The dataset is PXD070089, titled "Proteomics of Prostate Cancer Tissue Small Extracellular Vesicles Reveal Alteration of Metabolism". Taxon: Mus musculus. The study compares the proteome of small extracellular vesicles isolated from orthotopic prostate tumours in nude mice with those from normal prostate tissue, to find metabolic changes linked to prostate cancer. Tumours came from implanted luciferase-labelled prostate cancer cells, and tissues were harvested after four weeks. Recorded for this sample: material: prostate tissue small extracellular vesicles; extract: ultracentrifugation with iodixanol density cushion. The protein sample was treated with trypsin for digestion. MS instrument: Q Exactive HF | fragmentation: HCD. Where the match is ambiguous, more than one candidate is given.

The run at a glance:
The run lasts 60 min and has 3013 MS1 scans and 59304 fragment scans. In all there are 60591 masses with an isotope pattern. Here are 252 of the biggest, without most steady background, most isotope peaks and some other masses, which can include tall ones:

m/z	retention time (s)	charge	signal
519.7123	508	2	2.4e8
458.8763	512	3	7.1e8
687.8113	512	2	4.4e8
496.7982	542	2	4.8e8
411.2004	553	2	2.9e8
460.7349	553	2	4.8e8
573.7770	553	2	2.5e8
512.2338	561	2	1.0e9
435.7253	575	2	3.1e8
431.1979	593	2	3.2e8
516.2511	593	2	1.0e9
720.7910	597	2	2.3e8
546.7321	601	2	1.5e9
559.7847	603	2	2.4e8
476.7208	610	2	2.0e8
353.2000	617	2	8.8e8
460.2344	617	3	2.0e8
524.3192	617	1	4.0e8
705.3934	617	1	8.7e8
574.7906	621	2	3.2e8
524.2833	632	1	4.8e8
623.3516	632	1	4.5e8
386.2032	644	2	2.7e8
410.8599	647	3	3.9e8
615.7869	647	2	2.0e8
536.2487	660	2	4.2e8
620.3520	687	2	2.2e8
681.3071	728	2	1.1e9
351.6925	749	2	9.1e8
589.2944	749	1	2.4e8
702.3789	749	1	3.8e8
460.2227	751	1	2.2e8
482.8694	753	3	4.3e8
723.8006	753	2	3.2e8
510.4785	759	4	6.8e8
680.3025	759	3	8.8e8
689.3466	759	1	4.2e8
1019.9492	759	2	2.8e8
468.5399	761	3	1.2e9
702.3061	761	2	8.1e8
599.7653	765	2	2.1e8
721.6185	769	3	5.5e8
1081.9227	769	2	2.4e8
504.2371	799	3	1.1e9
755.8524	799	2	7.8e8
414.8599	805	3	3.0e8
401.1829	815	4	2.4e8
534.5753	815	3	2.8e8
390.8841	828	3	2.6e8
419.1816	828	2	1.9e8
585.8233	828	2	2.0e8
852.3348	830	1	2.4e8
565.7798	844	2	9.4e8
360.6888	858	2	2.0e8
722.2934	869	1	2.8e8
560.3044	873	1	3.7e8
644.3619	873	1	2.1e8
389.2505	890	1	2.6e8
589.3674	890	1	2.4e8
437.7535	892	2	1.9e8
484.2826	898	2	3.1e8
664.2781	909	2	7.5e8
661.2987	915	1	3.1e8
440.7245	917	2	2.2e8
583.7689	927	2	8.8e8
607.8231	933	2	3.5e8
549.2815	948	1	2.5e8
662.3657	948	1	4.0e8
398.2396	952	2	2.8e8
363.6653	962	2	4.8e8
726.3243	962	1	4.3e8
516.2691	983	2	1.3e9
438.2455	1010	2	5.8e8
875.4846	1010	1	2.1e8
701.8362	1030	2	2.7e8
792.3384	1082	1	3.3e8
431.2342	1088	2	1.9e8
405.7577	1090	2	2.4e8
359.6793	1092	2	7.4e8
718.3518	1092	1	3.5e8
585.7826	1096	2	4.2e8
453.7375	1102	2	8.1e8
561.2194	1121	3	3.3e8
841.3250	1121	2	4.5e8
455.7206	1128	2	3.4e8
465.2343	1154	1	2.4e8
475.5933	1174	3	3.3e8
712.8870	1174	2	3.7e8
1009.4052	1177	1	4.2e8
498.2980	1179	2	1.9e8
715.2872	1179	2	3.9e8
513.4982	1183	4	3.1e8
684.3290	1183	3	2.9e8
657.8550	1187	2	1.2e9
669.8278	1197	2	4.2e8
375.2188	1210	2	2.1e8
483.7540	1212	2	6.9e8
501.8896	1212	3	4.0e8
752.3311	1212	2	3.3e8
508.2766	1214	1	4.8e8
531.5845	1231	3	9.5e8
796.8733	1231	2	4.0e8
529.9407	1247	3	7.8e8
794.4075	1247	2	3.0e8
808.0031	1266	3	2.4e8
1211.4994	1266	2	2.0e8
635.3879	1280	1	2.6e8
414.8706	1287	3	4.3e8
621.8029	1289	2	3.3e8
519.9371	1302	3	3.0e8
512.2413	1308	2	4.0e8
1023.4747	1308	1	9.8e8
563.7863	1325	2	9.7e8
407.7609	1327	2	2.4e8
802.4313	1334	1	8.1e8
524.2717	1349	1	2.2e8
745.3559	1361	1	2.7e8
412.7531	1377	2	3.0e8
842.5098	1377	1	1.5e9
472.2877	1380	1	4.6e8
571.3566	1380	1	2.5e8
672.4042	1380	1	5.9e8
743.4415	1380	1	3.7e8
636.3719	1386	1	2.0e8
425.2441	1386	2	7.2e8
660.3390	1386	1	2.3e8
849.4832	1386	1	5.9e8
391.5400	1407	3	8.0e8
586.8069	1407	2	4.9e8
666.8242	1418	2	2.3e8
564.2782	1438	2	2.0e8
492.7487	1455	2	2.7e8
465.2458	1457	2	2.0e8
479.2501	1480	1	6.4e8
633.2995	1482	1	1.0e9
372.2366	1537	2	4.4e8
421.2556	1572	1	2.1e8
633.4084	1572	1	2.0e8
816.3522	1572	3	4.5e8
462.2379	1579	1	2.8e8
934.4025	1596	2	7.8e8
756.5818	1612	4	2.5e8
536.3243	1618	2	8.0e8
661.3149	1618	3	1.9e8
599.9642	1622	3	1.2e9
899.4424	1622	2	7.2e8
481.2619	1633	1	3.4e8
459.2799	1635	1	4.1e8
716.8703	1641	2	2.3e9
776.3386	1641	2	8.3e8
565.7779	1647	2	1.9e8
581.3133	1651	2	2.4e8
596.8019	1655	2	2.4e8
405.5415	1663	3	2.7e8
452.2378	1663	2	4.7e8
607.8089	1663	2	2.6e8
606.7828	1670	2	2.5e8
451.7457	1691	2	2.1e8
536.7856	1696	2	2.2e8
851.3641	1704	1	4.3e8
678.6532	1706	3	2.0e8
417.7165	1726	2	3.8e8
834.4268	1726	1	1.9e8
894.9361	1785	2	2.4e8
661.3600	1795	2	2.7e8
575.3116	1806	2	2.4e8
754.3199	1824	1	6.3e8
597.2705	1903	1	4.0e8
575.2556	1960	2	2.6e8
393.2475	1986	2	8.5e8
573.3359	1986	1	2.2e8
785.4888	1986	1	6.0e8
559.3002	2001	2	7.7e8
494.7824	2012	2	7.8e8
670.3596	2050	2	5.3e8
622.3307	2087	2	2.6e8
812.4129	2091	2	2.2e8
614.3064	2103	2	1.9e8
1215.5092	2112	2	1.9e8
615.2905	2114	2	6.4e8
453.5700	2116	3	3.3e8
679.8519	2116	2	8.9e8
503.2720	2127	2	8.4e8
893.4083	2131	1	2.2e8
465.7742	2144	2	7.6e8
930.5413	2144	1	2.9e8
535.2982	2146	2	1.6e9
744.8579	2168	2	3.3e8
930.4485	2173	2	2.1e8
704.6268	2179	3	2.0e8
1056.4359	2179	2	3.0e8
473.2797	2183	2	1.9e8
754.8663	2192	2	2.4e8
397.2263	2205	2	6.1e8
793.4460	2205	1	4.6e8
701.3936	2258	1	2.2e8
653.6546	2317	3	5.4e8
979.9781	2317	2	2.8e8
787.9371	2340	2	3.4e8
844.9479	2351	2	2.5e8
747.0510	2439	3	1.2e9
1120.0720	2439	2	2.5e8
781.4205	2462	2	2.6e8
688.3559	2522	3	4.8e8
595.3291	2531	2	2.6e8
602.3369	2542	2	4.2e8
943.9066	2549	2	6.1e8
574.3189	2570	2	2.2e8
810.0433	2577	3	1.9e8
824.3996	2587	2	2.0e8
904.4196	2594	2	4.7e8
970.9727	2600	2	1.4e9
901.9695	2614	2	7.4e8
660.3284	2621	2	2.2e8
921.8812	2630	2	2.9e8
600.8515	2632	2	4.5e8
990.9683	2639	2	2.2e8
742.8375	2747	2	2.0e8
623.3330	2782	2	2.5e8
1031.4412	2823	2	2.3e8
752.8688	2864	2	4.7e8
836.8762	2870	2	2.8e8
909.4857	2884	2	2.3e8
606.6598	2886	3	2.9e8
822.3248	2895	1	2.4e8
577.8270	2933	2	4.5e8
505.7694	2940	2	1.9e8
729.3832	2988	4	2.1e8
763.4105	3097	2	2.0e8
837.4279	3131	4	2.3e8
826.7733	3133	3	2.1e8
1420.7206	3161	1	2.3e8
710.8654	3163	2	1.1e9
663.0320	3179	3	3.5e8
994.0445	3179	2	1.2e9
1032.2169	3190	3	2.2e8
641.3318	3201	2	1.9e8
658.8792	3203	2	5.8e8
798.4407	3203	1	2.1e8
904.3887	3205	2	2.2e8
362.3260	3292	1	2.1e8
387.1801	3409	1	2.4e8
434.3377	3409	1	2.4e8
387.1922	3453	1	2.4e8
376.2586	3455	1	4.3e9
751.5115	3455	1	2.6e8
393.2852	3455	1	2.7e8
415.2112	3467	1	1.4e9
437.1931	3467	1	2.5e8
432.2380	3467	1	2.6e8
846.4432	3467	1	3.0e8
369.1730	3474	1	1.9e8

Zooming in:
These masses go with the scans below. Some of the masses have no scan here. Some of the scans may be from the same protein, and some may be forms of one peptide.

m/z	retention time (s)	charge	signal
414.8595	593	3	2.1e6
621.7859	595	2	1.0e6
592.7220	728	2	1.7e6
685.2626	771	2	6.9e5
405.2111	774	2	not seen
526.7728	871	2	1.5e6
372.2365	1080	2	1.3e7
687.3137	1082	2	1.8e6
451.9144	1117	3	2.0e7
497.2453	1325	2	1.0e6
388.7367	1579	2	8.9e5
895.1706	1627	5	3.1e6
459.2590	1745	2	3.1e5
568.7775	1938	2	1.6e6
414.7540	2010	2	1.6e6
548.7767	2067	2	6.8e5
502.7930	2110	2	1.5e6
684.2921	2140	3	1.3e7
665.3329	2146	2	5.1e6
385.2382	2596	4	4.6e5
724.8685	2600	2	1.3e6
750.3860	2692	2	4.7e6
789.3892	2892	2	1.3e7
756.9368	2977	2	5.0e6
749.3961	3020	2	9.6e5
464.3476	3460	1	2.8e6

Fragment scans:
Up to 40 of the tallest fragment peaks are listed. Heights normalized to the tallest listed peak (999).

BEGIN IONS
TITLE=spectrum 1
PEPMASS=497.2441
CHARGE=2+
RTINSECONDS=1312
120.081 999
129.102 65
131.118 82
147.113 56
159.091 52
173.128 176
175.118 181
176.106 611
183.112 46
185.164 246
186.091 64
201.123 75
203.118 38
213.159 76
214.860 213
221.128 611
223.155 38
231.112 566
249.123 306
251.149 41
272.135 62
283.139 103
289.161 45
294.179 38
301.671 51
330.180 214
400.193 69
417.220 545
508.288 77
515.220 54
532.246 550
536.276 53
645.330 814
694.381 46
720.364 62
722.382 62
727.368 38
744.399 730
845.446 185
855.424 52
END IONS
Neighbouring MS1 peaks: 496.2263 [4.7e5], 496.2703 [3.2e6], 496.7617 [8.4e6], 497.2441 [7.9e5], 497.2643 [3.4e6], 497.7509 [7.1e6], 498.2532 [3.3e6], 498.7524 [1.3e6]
Interpreted peaks:
| m/z | ion |
|---|---|
| 129.102 | y1-H2O |
| 147.113 | y1 |
| 159.091 | immonium W |
| 720.364 | y7 |
Proposed peptide: LC[+57.0215]ATTGWGK
Confidence: very weak
Competing matches: none close

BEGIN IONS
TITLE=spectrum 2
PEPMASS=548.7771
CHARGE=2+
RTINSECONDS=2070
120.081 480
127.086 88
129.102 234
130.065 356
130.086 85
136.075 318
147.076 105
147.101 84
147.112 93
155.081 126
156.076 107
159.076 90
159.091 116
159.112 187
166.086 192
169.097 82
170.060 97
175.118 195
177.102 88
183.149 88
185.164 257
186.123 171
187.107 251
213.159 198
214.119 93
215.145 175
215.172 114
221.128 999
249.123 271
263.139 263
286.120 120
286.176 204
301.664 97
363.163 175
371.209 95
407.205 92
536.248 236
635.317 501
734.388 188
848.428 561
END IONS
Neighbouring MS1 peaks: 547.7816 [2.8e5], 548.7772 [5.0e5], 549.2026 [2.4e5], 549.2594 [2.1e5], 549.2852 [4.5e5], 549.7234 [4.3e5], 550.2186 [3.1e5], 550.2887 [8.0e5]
Interpreted peaks:
| m/z | ion |
|---|---|
| 120.081 | immonium F |
| 175.118 | y1 |
| 186.123 | int NV-CO |
| 214.119 | int NV |
| 221.128 | a2 |
| 249.123 | b2 |
| 363.163 | b3 |
| 407.205 | y3 |
| 536.248 | y4 |
| 635.317 | y5 |
| 734.388 | y6 |
| 848.428 | y7 |
Proposed peptide: TFNVVEMTR
Confidence: very strong
Competing matches: none close

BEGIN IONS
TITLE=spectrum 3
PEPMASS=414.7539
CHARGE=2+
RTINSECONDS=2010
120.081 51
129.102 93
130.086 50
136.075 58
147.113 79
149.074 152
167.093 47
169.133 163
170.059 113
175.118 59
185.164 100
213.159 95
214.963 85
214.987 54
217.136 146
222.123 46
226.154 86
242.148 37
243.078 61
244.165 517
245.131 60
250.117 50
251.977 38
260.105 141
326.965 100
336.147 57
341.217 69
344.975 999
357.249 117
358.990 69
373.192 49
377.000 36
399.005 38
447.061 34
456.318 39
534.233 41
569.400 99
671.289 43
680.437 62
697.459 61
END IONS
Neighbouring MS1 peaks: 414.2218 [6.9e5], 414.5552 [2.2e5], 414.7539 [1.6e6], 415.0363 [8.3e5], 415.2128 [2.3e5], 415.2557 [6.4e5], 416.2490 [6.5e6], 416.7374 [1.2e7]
Interpreted peaks:
| m/z | ion |
|---|---|
| 129.102 | y1-H2O |
| 130.086 | y1-NH3 |
| 147.113 | y1 |
| 226.154 | y2-H2O |
| 243.078 | b2-NH3 |
| 244.165 | y2 |
| 260.105 | b2 |
| 341.217 | int QLV |
| 357.249 | y3 |
| 373.192 | b3 |
| 456.318 | y4 |
| 569.400 | y5 |
| 680.437 | y6-NH3 |
| 697.459 | y6 |
Proposed peptide: MQLVLPK
Confidence: very strong
Competing matches: none close

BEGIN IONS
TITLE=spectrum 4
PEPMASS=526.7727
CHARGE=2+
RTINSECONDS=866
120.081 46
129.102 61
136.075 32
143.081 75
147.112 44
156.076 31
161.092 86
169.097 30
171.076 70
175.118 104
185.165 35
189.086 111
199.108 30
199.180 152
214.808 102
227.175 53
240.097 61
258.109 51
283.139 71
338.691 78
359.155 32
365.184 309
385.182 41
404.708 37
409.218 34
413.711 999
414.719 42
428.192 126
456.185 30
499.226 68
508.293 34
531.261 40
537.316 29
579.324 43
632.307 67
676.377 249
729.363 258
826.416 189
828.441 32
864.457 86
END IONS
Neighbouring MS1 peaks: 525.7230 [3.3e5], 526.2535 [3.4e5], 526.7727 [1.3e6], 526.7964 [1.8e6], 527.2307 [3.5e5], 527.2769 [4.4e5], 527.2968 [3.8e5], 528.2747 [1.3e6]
Interpreted peaks:
| m/z | ion |
|---|---|
| 136.075 | immonium Y |
| 161.092 | a2 |
| 171.076 | b2-H2O |
| 175.118 | y1 |
| 189.086 | b2 |
| 258.109 | b3-H2O |
| 338.691 | y6 2+ |
| 359.155 | b4-H2O |
| 409.218 | y3 |
| 579.324 | y5 |
| 676.377 | y6 |
| 864.457 | y8 |
Proposed peptide: STSTPAVYAR
Confidence: very strong
Competing matches: none close

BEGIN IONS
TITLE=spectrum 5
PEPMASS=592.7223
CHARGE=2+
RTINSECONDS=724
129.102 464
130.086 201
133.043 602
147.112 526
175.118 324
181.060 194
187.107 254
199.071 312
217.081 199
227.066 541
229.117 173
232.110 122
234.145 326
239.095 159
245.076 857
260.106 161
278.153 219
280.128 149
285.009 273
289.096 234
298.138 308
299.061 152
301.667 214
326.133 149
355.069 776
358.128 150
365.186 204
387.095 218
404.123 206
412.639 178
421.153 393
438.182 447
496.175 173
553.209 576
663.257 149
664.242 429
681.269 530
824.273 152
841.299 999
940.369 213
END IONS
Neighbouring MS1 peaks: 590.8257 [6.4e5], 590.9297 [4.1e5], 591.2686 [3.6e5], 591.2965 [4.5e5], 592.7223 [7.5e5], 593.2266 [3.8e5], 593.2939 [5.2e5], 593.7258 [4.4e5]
Interpreted peaks:
| m/z | ion |
|---|---|
| 129.102 | y1-H2O |
| 130.086 | y1-NH3 |
| 133.043 | immonium C(cam) |
| 147.112 | y1 |
| 217.081 | a2 |
| 227.066 | b2-H2O |
| 232.110 | int VC[+57.0215]-CO |
| 245.076 | b2 |
| 260.106 | int VC[+57.0215] |
| 278.153 | y2 |
| 289.096 | int C[+57.0215]Q |
| 326.133 | b3-H2O |
| 404.123 | int C[+57.0215]QD |
| 412.639 | y6-NH3 2+ |
| 421.153 | y6 2+ |
| 438.182 | y3 |
| 553.209 | y4 |
| 663.257 | y5-H2O |
| 664.242 | y5-NH3 |
| 681.269 | y5 |
| 824.273 | y6-NH3 |
| 841.299 | y6 |
| 940.369 | y7 |
Proposed peptide: EDVC[+57.0215]QDC[+57.0215]MK
Confidence: very strong
Competing matches: none close

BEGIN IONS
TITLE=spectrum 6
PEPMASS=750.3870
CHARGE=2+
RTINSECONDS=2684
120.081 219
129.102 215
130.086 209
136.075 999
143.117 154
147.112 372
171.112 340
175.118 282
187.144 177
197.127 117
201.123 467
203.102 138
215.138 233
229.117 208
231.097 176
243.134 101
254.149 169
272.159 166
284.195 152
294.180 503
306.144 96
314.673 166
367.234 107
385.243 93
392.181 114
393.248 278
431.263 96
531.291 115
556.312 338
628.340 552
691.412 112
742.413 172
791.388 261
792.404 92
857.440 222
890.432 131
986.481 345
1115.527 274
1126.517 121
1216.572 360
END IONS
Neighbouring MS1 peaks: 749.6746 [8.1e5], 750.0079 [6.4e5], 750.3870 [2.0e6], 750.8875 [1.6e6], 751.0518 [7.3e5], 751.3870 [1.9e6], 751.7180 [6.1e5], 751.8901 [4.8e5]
Interpreted peaks:
| m/z | ion |
|---|---|
| 120.081 | immonium F |
| 129.102 | y1-H2O |
| 130.086 | y1-NH3 |
| 136.075 | immonium Y |
| 143.117 | a2 |
| 147.112 | y1 |
| 171.112 | b2 |
| 187.144 | int LT-CO |
| 197.127 | int LT-H2O |
| 203.102 | int TE-CO |
| 215.138 | int LT |
| 231.097 | int TE |
| 254.149 | int GLT-H2O |
| 272.159 | int GLT |
| 284.195 | b3 |
| 294.180 | y2 |
| 367.234 | b4-H2O |
| 385.243 | b4 |
| 393.248 | y3 |
| 556.312 | y4 |
| 742.413 | y6 |
| 857.440 | y7 |
| 986.481 | y8 |
| 1115.527 | y9 |
| 1216.572 | y10 |
Proposed peptide: LGLTEEDSVYVFK
Confidence: very strong
Competing matches: none close

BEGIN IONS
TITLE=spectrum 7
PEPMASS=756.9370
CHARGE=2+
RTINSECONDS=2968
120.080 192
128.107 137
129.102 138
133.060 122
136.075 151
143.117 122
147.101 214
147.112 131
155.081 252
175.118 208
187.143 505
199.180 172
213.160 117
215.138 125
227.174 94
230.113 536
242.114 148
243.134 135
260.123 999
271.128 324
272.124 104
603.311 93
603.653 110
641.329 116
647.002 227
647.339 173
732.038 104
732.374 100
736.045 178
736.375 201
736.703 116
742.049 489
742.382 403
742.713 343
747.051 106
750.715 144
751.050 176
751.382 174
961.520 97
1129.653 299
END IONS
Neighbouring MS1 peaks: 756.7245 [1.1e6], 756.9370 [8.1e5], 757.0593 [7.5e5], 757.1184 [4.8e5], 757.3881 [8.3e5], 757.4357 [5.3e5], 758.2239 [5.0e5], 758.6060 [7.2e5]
Interpreted peaks: nothing assigned
Proposed peptide: no confident match

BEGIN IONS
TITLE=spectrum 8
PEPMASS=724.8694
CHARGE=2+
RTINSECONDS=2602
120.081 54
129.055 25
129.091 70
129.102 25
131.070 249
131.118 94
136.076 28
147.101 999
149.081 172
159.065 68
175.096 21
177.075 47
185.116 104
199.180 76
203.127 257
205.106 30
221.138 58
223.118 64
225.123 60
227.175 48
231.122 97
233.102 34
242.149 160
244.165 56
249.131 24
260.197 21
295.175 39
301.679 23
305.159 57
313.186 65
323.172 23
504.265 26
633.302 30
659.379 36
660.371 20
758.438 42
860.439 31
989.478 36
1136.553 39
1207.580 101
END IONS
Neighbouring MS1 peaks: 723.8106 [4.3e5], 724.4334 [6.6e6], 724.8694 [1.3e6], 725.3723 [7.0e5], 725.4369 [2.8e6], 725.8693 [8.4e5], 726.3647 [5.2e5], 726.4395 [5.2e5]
Interpreted peaks:
| m/z | ion |
|---|---|
| 120.081 | immonium F |
| 129.102 | y1-H2O |
| 225.123 | b2-NH3 |
| 242.149 | b2 |
| 260.197 | y2 |
| 295.175 | b3-H2O |
| 313.186 | b3 |
| 504.265 | y4 |
| 633.302 | y5 |
| 860.439 | y7 |
| 989.478 | y8 |
| 1136.553 | y9 |
| 1207.580 | y10 |
Proposed peptide: LQAFENIEDEIK
Confidence: very strong
Competing matches: none close

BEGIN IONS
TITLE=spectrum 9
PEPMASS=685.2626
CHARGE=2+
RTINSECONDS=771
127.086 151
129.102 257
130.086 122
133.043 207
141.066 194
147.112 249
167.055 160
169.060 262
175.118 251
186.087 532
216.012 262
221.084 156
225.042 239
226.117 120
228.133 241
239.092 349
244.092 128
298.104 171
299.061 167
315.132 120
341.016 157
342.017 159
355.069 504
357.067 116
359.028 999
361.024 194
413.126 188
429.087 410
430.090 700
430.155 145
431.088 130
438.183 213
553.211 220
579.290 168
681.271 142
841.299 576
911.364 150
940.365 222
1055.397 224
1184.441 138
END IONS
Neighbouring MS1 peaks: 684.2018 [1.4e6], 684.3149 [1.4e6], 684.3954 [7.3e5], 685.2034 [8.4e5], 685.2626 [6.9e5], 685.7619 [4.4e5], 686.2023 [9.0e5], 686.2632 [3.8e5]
Relative to scan 5, this peptide measures about 185.08 Da heavier. Shared peaks include that scan's y1, y3, y4, y5, y6 and y7. Shifted by that mass: scan 5's b2 to 430.155 (b4 here).
Interpreted peaks:
| m/z | ion |
|---|---|
| 129.102 | y1-H2O |
| 130.086 | y1-NH3 |
| 133.043 | immonium C(cam) |
| 147.112 | y1 |
| 169.060 | b2-NH3 |
| 186.087 | b2 |
| 298.104 | b3-NH3 |
| 315.132 | b3 |
| 413.126 | b4-NH3 |
| 430.155 | b4 |
| 438.183 | y3 |
| 553.211 | y4 |
| 681.271 | y5 |
| 841.299 | y6 |
| 940.365 | y7 |
| 1055.397 | y8 |
| 1184.441 | y9 |
Proposed peptide: ANEDVC[+57.0215]QDC[+57.0215]MK
Confidence: very strong
Competing matches: none close

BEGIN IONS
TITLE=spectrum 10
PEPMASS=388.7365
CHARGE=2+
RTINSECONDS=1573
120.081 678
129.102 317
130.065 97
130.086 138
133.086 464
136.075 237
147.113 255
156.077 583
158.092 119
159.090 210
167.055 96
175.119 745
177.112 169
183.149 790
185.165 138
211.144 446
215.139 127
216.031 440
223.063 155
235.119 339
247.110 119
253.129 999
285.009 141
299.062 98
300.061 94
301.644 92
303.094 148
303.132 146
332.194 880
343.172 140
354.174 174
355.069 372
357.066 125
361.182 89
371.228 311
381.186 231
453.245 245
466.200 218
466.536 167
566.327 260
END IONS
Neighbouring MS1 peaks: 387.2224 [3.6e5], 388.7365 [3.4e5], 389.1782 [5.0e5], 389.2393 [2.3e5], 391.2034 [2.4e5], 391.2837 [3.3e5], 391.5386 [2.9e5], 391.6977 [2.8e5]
Interpreted peaks:
| m/z | ion |
|---|---|
| 156.077 | y1 |
| 183.149 | a2 |
| 211.144 | b2 |
| 235.119 | y2-H2O |
| 253.129 | y2 |
| 332.194 | y6 2+ |
| 354.174 | y3 |
| 453.245 | y4 |
| 566.327 | y5 |
Proposed peptide: LPLVTPH
Confidence: very strong
Competing matches: none close

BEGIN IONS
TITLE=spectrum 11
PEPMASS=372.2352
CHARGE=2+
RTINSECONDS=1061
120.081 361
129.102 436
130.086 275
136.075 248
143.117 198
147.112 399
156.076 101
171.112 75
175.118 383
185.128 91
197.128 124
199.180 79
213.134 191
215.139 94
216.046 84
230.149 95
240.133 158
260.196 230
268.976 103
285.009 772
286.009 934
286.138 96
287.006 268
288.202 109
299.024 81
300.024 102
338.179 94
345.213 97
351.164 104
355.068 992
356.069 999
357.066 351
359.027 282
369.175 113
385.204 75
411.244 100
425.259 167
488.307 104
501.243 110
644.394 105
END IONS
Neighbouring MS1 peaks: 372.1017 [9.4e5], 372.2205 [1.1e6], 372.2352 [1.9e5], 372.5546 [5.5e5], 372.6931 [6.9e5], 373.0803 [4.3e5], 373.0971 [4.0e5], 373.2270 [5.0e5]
Interpreted peaks:
| m/z | ion |
|---|---|
| 129.102 | y1-H2O |
| 130.086 | y1-NH3 |
| 143.117 | a2 |
| 147.112 | y1 |
| 171.112 | b2 |
| 260.196 | y2 |
| 286.138 | b3 |
| 385.204 | b4 |
| 644.394 | y6 |
Proposed peptide: VADVVIK
Confidence: strong
Competing matches: none close

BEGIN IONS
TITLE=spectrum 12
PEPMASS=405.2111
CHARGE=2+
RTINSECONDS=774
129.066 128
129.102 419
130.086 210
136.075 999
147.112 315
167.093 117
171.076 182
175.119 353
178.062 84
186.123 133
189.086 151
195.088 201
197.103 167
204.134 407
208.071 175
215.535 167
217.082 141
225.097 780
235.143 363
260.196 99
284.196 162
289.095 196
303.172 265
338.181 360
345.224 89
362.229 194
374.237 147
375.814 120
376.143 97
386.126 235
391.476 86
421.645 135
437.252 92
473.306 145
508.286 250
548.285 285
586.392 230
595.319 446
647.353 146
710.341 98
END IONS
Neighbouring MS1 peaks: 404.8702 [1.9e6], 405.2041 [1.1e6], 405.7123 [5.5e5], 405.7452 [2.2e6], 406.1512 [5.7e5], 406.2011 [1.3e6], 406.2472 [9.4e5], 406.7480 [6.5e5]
Interpreted peaks:
| m/z | ion |
|---|---|
| 136.075 | immonium Y |
| 175.119 | y1 |
| 338.181 | y2 |
| 508.286 | y4 |
| 710.341 | y6 |
Proposed peptide: VSDGLYR
Confidence: moderate
Competing matches: none close

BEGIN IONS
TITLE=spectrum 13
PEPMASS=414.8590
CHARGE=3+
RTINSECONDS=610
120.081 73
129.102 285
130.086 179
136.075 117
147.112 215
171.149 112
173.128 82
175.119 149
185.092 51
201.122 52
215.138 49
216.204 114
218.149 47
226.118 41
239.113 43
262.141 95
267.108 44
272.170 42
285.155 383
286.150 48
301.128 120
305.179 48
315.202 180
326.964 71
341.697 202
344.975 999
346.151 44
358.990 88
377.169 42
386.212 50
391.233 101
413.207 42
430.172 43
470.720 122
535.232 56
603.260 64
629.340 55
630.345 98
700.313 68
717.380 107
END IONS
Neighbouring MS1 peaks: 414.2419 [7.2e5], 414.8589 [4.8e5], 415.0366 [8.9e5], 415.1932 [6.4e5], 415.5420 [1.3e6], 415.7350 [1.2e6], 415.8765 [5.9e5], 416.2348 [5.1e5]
Interpreted peaks:
| m/z | ion |
|---|---|
| 129.102 | y1-H2O |
| 130.086 | y1-NH3 |
| 136.075 | immonium Y |
| 147.112 | y1 |
| 262.141 | y2 |
| 377.169 | y3 |
| 603.260 | y5 |
| 700.313 | y6 |
Proposed peptide: LYHEPPEDDK
Confidence: very strong
Competing matches: none close

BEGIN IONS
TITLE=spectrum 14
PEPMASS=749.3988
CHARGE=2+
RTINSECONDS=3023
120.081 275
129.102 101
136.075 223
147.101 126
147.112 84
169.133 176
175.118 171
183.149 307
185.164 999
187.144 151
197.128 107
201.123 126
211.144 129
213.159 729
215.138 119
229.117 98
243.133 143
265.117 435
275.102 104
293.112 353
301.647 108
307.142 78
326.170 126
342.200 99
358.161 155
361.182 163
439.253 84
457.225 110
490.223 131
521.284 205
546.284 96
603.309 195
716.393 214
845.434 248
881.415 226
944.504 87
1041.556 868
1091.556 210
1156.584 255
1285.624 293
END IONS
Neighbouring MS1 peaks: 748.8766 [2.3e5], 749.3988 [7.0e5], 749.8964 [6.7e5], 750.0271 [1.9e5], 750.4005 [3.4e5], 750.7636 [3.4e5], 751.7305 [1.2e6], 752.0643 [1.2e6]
Interpreted peaks:
| m/z | ion |
|---|---|
| 169.133 | int PV-CO |
| 175.118 | y1 |
| 185.164 | a2 |
| 197.128 | int PV |
| 201.123 | int VE-CO |
| 213.159 | b2 |
| 215.138 | int LE-CO |
| 229.117 | int VE |
| 243.133 | int LE |
| 326.170 | int PVE |
| 342.200 | b3 |
| 358.161 | int LED |
| 361.182 | y3 |
| 439.253 | int PVEL |
| 457.225 | b4 |
| 490.223 | y4 |
| 521.284 | y9 2+ |
| 603.309 | y5 |
| 716.393 | y6 |
| 845.434 | y7 |
| 944.504 | y8 |
| 1041.556 | y9 |
| 1156.584 | y10 |
| 1285.624 | y11 |
Proposed peptide: VLEDPVELIEGER
Confidence: strong
Competing matches: none close

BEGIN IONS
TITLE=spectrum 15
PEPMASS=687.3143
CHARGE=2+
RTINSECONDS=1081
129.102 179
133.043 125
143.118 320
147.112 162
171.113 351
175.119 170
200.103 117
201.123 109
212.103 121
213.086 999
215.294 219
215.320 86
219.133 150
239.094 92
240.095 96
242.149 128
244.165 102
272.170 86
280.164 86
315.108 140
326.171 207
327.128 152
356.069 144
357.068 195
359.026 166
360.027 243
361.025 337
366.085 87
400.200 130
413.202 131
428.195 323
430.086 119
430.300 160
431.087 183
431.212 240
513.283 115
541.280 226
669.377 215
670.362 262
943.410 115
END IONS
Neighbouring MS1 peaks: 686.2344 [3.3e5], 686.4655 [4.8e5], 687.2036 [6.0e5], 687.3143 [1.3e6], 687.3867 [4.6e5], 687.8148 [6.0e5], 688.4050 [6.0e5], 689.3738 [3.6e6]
Interpreted peaks:
| m/z | ion |
|---|---|
| 143.118 | a2 |
| 171.113 | b2 |
| 201.123 | y2-H2O |
| 219.133 | y2 |
| 242.149 | b3 |
| 326.171 | int PDL |
| 327.128 | int NPD |
| 413.202 | y4-H2O |
| 431.212 | y4 |
| 943.410 | b9 |
Proposed peptide: AVAQDNTENPDLS
Confidence: moderate
Competing matches: none close

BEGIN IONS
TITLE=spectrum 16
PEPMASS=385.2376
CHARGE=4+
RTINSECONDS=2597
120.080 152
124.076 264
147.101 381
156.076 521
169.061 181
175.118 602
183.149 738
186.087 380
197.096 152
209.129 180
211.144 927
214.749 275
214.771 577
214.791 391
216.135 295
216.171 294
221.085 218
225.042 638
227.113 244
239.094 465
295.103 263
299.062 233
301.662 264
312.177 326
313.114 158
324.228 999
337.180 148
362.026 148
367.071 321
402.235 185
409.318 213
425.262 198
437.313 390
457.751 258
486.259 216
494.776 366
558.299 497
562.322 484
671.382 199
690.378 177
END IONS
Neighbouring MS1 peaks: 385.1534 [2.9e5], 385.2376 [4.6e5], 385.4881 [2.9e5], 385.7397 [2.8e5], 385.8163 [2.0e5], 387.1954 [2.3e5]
Interpreted peaks:
| m/z | ion |
|---|---|
| 175.118 | y1 |
| 183.149 | a2 |
| 186.087 | int GQ |
| 211.144 | b2 |
| 312.177 | y2 |
| 324.228 | b3 |
| 337.180 | y5-NH3 2+ |
| 402.235 | y6 2+ |
| 409.318 | a4 |
| 425.262 | y3 |
| 437.313 | b4 |
| 457.751 | y7-NH3 2+ |
| 486.259 | y8-NH3 2+ |
| 494.776 | y8 2+ |
| 562.322 | y4 |
| 690.378 | y5 |
Proposed peptide: PLLLLGQLQHLHR
Confidence: very strong
Competing matches: none close

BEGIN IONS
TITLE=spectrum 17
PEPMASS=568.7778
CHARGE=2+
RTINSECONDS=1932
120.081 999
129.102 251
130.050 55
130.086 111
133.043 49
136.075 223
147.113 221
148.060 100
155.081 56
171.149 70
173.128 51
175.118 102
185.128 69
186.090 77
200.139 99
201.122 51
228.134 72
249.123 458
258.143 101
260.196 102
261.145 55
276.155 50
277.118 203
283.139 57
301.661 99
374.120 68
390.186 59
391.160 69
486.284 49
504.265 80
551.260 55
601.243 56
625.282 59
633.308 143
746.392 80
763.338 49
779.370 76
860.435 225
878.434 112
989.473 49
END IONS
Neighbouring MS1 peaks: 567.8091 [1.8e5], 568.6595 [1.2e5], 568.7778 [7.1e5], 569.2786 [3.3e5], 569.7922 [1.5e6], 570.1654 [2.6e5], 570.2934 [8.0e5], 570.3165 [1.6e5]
Compared with scan 8, the neutral mass is about 312.18 Da lighter. Recurring here: that scan's y2, y4, y5, y7 and y8.
Interpreted peaks:
| m/z | ion |
|---|---|
| 120.081 | immonium F |
| 129.102 | y1-H2O |
| 130.086 | y1-NH3 |
| 147.113 | y1 |
| 200.139 | int NI-CO |
| 228.134 | int NI |
| 249.123 | a2 |
| 260.196 | y2 |
| 277.118 | b2 |
| 374.120 | int EDE |
| 391.160 | b3 |
| 504.265 | y4 |
| 633.308 | y5 |
| 746.392 | y6 |
| 860.435 | y7 |
| 989.473 | y8 |
Proposed peptide: FENIEDEIK
Confidence: very strong
Competing matches: none close

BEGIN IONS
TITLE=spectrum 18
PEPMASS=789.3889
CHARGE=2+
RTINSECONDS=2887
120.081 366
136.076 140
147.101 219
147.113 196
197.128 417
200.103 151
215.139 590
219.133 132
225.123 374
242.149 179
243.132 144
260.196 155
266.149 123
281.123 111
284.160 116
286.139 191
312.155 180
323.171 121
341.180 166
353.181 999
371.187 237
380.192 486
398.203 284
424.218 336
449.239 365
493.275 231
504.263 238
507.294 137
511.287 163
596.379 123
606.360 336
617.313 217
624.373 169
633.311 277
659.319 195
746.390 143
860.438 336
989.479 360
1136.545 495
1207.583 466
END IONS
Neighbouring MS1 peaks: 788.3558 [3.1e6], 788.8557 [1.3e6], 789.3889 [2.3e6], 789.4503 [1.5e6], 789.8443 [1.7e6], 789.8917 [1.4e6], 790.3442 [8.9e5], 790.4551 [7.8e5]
Against scan 8, this peptide measures about 129.04 Da heavier. The peaks in common include that scan's y2, y4, y5, y7, y8, y9 and y10. Moved by the same mass: scan 8's b2 to 371.187 (b3 here).
Interpreted peaks:
| m/z | ion |
|---|---|
| 120.081 | immonium F |
| 147.113 | y1 |
| 200.103 | int QA |
| 215.139 | a2 |
| 225.123 | b2-H2O |
| 242.149 | int LQ |
| 243.132 | b2 |
| 260.196 | y2 |
| 353.181 | b3-H2O |
| 371.187 | b3 |
| 424.218 | b4-H2O |
| 504.263 | y4 |
| 633.311 | y5 |
| 659.319 | y11-H2O 2+ |
| 746.390 | y6 |
| 860.438 | y7 |
| 989.479 | y8 |
| 1136.545 | y9 |
| 1207.583 | y10 |
Proposed peptide: ELQAFENIEDEIK
Confidence: very strong
Competing matches: none close

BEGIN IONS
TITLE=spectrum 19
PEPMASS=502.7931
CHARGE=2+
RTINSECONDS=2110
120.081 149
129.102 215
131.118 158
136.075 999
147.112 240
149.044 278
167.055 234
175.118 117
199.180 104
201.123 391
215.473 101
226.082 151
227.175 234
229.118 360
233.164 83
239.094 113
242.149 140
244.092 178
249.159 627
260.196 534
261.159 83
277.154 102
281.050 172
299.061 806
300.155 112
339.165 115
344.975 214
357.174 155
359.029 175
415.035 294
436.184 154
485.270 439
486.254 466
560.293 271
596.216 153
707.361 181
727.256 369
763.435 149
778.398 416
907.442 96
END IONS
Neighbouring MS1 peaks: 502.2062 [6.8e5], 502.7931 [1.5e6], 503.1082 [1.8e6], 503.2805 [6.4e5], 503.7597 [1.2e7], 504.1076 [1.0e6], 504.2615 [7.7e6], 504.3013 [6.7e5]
Interpreted peaks: nothing assigned
Proposed peptide: no confident match

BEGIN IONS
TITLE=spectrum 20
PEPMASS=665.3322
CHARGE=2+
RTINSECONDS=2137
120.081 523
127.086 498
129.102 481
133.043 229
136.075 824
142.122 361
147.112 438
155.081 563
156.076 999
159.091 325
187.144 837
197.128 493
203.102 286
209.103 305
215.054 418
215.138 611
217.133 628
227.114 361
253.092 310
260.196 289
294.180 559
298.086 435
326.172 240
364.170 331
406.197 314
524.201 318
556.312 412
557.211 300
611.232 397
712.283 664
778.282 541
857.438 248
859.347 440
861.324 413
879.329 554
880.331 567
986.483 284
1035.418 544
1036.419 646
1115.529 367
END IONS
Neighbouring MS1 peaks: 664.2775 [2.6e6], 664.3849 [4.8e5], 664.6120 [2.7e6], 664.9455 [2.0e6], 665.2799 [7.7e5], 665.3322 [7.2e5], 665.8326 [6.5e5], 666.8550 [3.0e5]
Relative to scan 6, this peptide measures about 170.11 Da lighter. The peaks in common include scan 6's y1, y2, y4, y7, y8 and y9. Moved by the same mass: scan 6's b4 to 215.138 (b2 here).
Interpreted peaks:
| m/z | ion |
|---|---|
| 120.081 | immonium F |
| 129.102 | y1-H2O |
| 136.075 | immonium Y |
| 147.112 | y1 |
| 187.144 | a2 |
| 197.128 | b2-H2O |
| 215.138 | b2 |
| 294.180 | y2 |
| 326.172 | b3-H2O |
| 556.312 | y4 |
| 857.438 | y7 |
| 986.483 | y8 |
| 1115.529 | y9 |
Proposed peptide: LTEEDSVYVFK
Confidence: very strong
Competing matches: none close

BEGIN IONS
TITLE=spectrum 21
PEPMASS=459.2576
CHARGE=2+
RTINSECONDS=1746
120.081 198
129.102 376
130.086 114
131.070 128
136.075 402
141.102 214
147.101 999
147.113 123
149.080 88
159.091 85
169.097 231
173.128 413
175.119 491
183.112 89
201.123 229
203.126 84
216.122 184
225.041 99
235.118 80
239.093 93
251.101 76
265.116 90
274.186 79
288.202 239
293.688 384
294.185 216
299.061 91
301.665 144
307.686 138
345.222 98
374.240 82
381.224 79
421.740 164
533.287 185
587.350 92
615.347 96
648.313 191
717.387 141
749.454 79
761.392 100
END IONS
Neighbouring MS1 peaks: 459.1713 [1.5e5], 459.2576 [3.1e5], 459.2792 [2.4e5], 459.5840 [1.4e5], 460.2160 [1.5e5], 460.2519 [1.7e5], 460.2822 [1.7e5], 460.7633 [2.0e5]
Interpreted peaks:
| m/z | ion |
|---|---|
| 173.128 | a2 |
| 175.119 | y1 |
| 183.112 | b2-H2O |
| 201.123 | b2 |
| 288.202 | y2 |
| 717.387 | y6 |
Proposed peptide: SINISDIR
Confidence: weak
Competing matches: LSINTQNK, very weak
The fragments do not clearly separate these candidates.

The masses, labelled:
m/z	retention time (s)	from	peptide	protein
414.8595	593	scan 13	LYHEPPEDDK	Casq1
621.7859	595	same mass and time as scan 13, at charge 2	LYHEPPEDDK	Casq1
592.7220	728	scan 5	EDVC[+57.0215]QDC[+57.0215]MK	Psap
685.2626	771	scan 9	ANEDVC[+57.0215]QDC[+57.0215]MK	Psap
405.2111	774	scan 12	VSDGLYR (uncertain)	Obscn, if the peptide is right
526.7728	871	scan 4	STSTPAVYAR	Chymotrypsinogen B (P00767) of Bos taurus, a contaminant
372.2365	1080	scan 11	VADVVIK	Rpn2
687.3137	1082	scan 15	AVAQDNTENPDLS (uncertain)	Casq1, if the peptide is right
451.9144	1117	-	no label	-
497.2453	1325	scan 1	LC[+57.0215]ATTGWGK (only a guess)	Chymotrypsinogen B (P00767) of Bos taurus, a contaminant, if the peptide is right
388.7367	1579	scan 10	LPLVTPH	Psmc1
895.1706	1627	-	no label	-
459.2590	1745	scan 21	SINISDIR (only a guess)	Capn1, if the peptide is right
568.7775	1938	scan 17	FENIEDEIK	Casq1
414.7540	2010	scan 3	MQLVLPK	Serpine2
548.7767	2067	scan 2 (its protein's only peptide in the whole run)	TFNVVEMTR	Muc21 (rests on one peptide)
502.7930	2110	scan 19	no label	-
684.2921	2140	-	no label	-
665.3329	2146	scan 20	LTEEDSVYVFK	Casq1
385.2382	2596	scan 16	PLLLLGQLQHLHR	Npepl1
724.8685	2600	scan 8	LQAFENIEDEIK	Casq1
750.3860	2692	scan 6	LGLTEEDSVYVFK	Casq1
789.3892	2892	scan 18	ELQAFENIEDEIK	Casq1
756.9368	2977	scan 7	no label	-
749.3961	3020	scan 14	VLEDPVELIEGER	Casq1
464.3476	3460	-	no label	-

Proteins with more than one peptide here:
- Scans 5 and 9: 2 peptides of Prosaposin (Psap, Q61207). These scans cover residues 192-202 of its 557 residues.
- Scans 6, 8, 13, 14, 17, 18 and 20: 7 peptides of Calsequestrin-1 (Casq1, O09165). These scans cover residues 70-79, 121-133 and 156-181 of its 405 residues. Scan 15 may belong here too.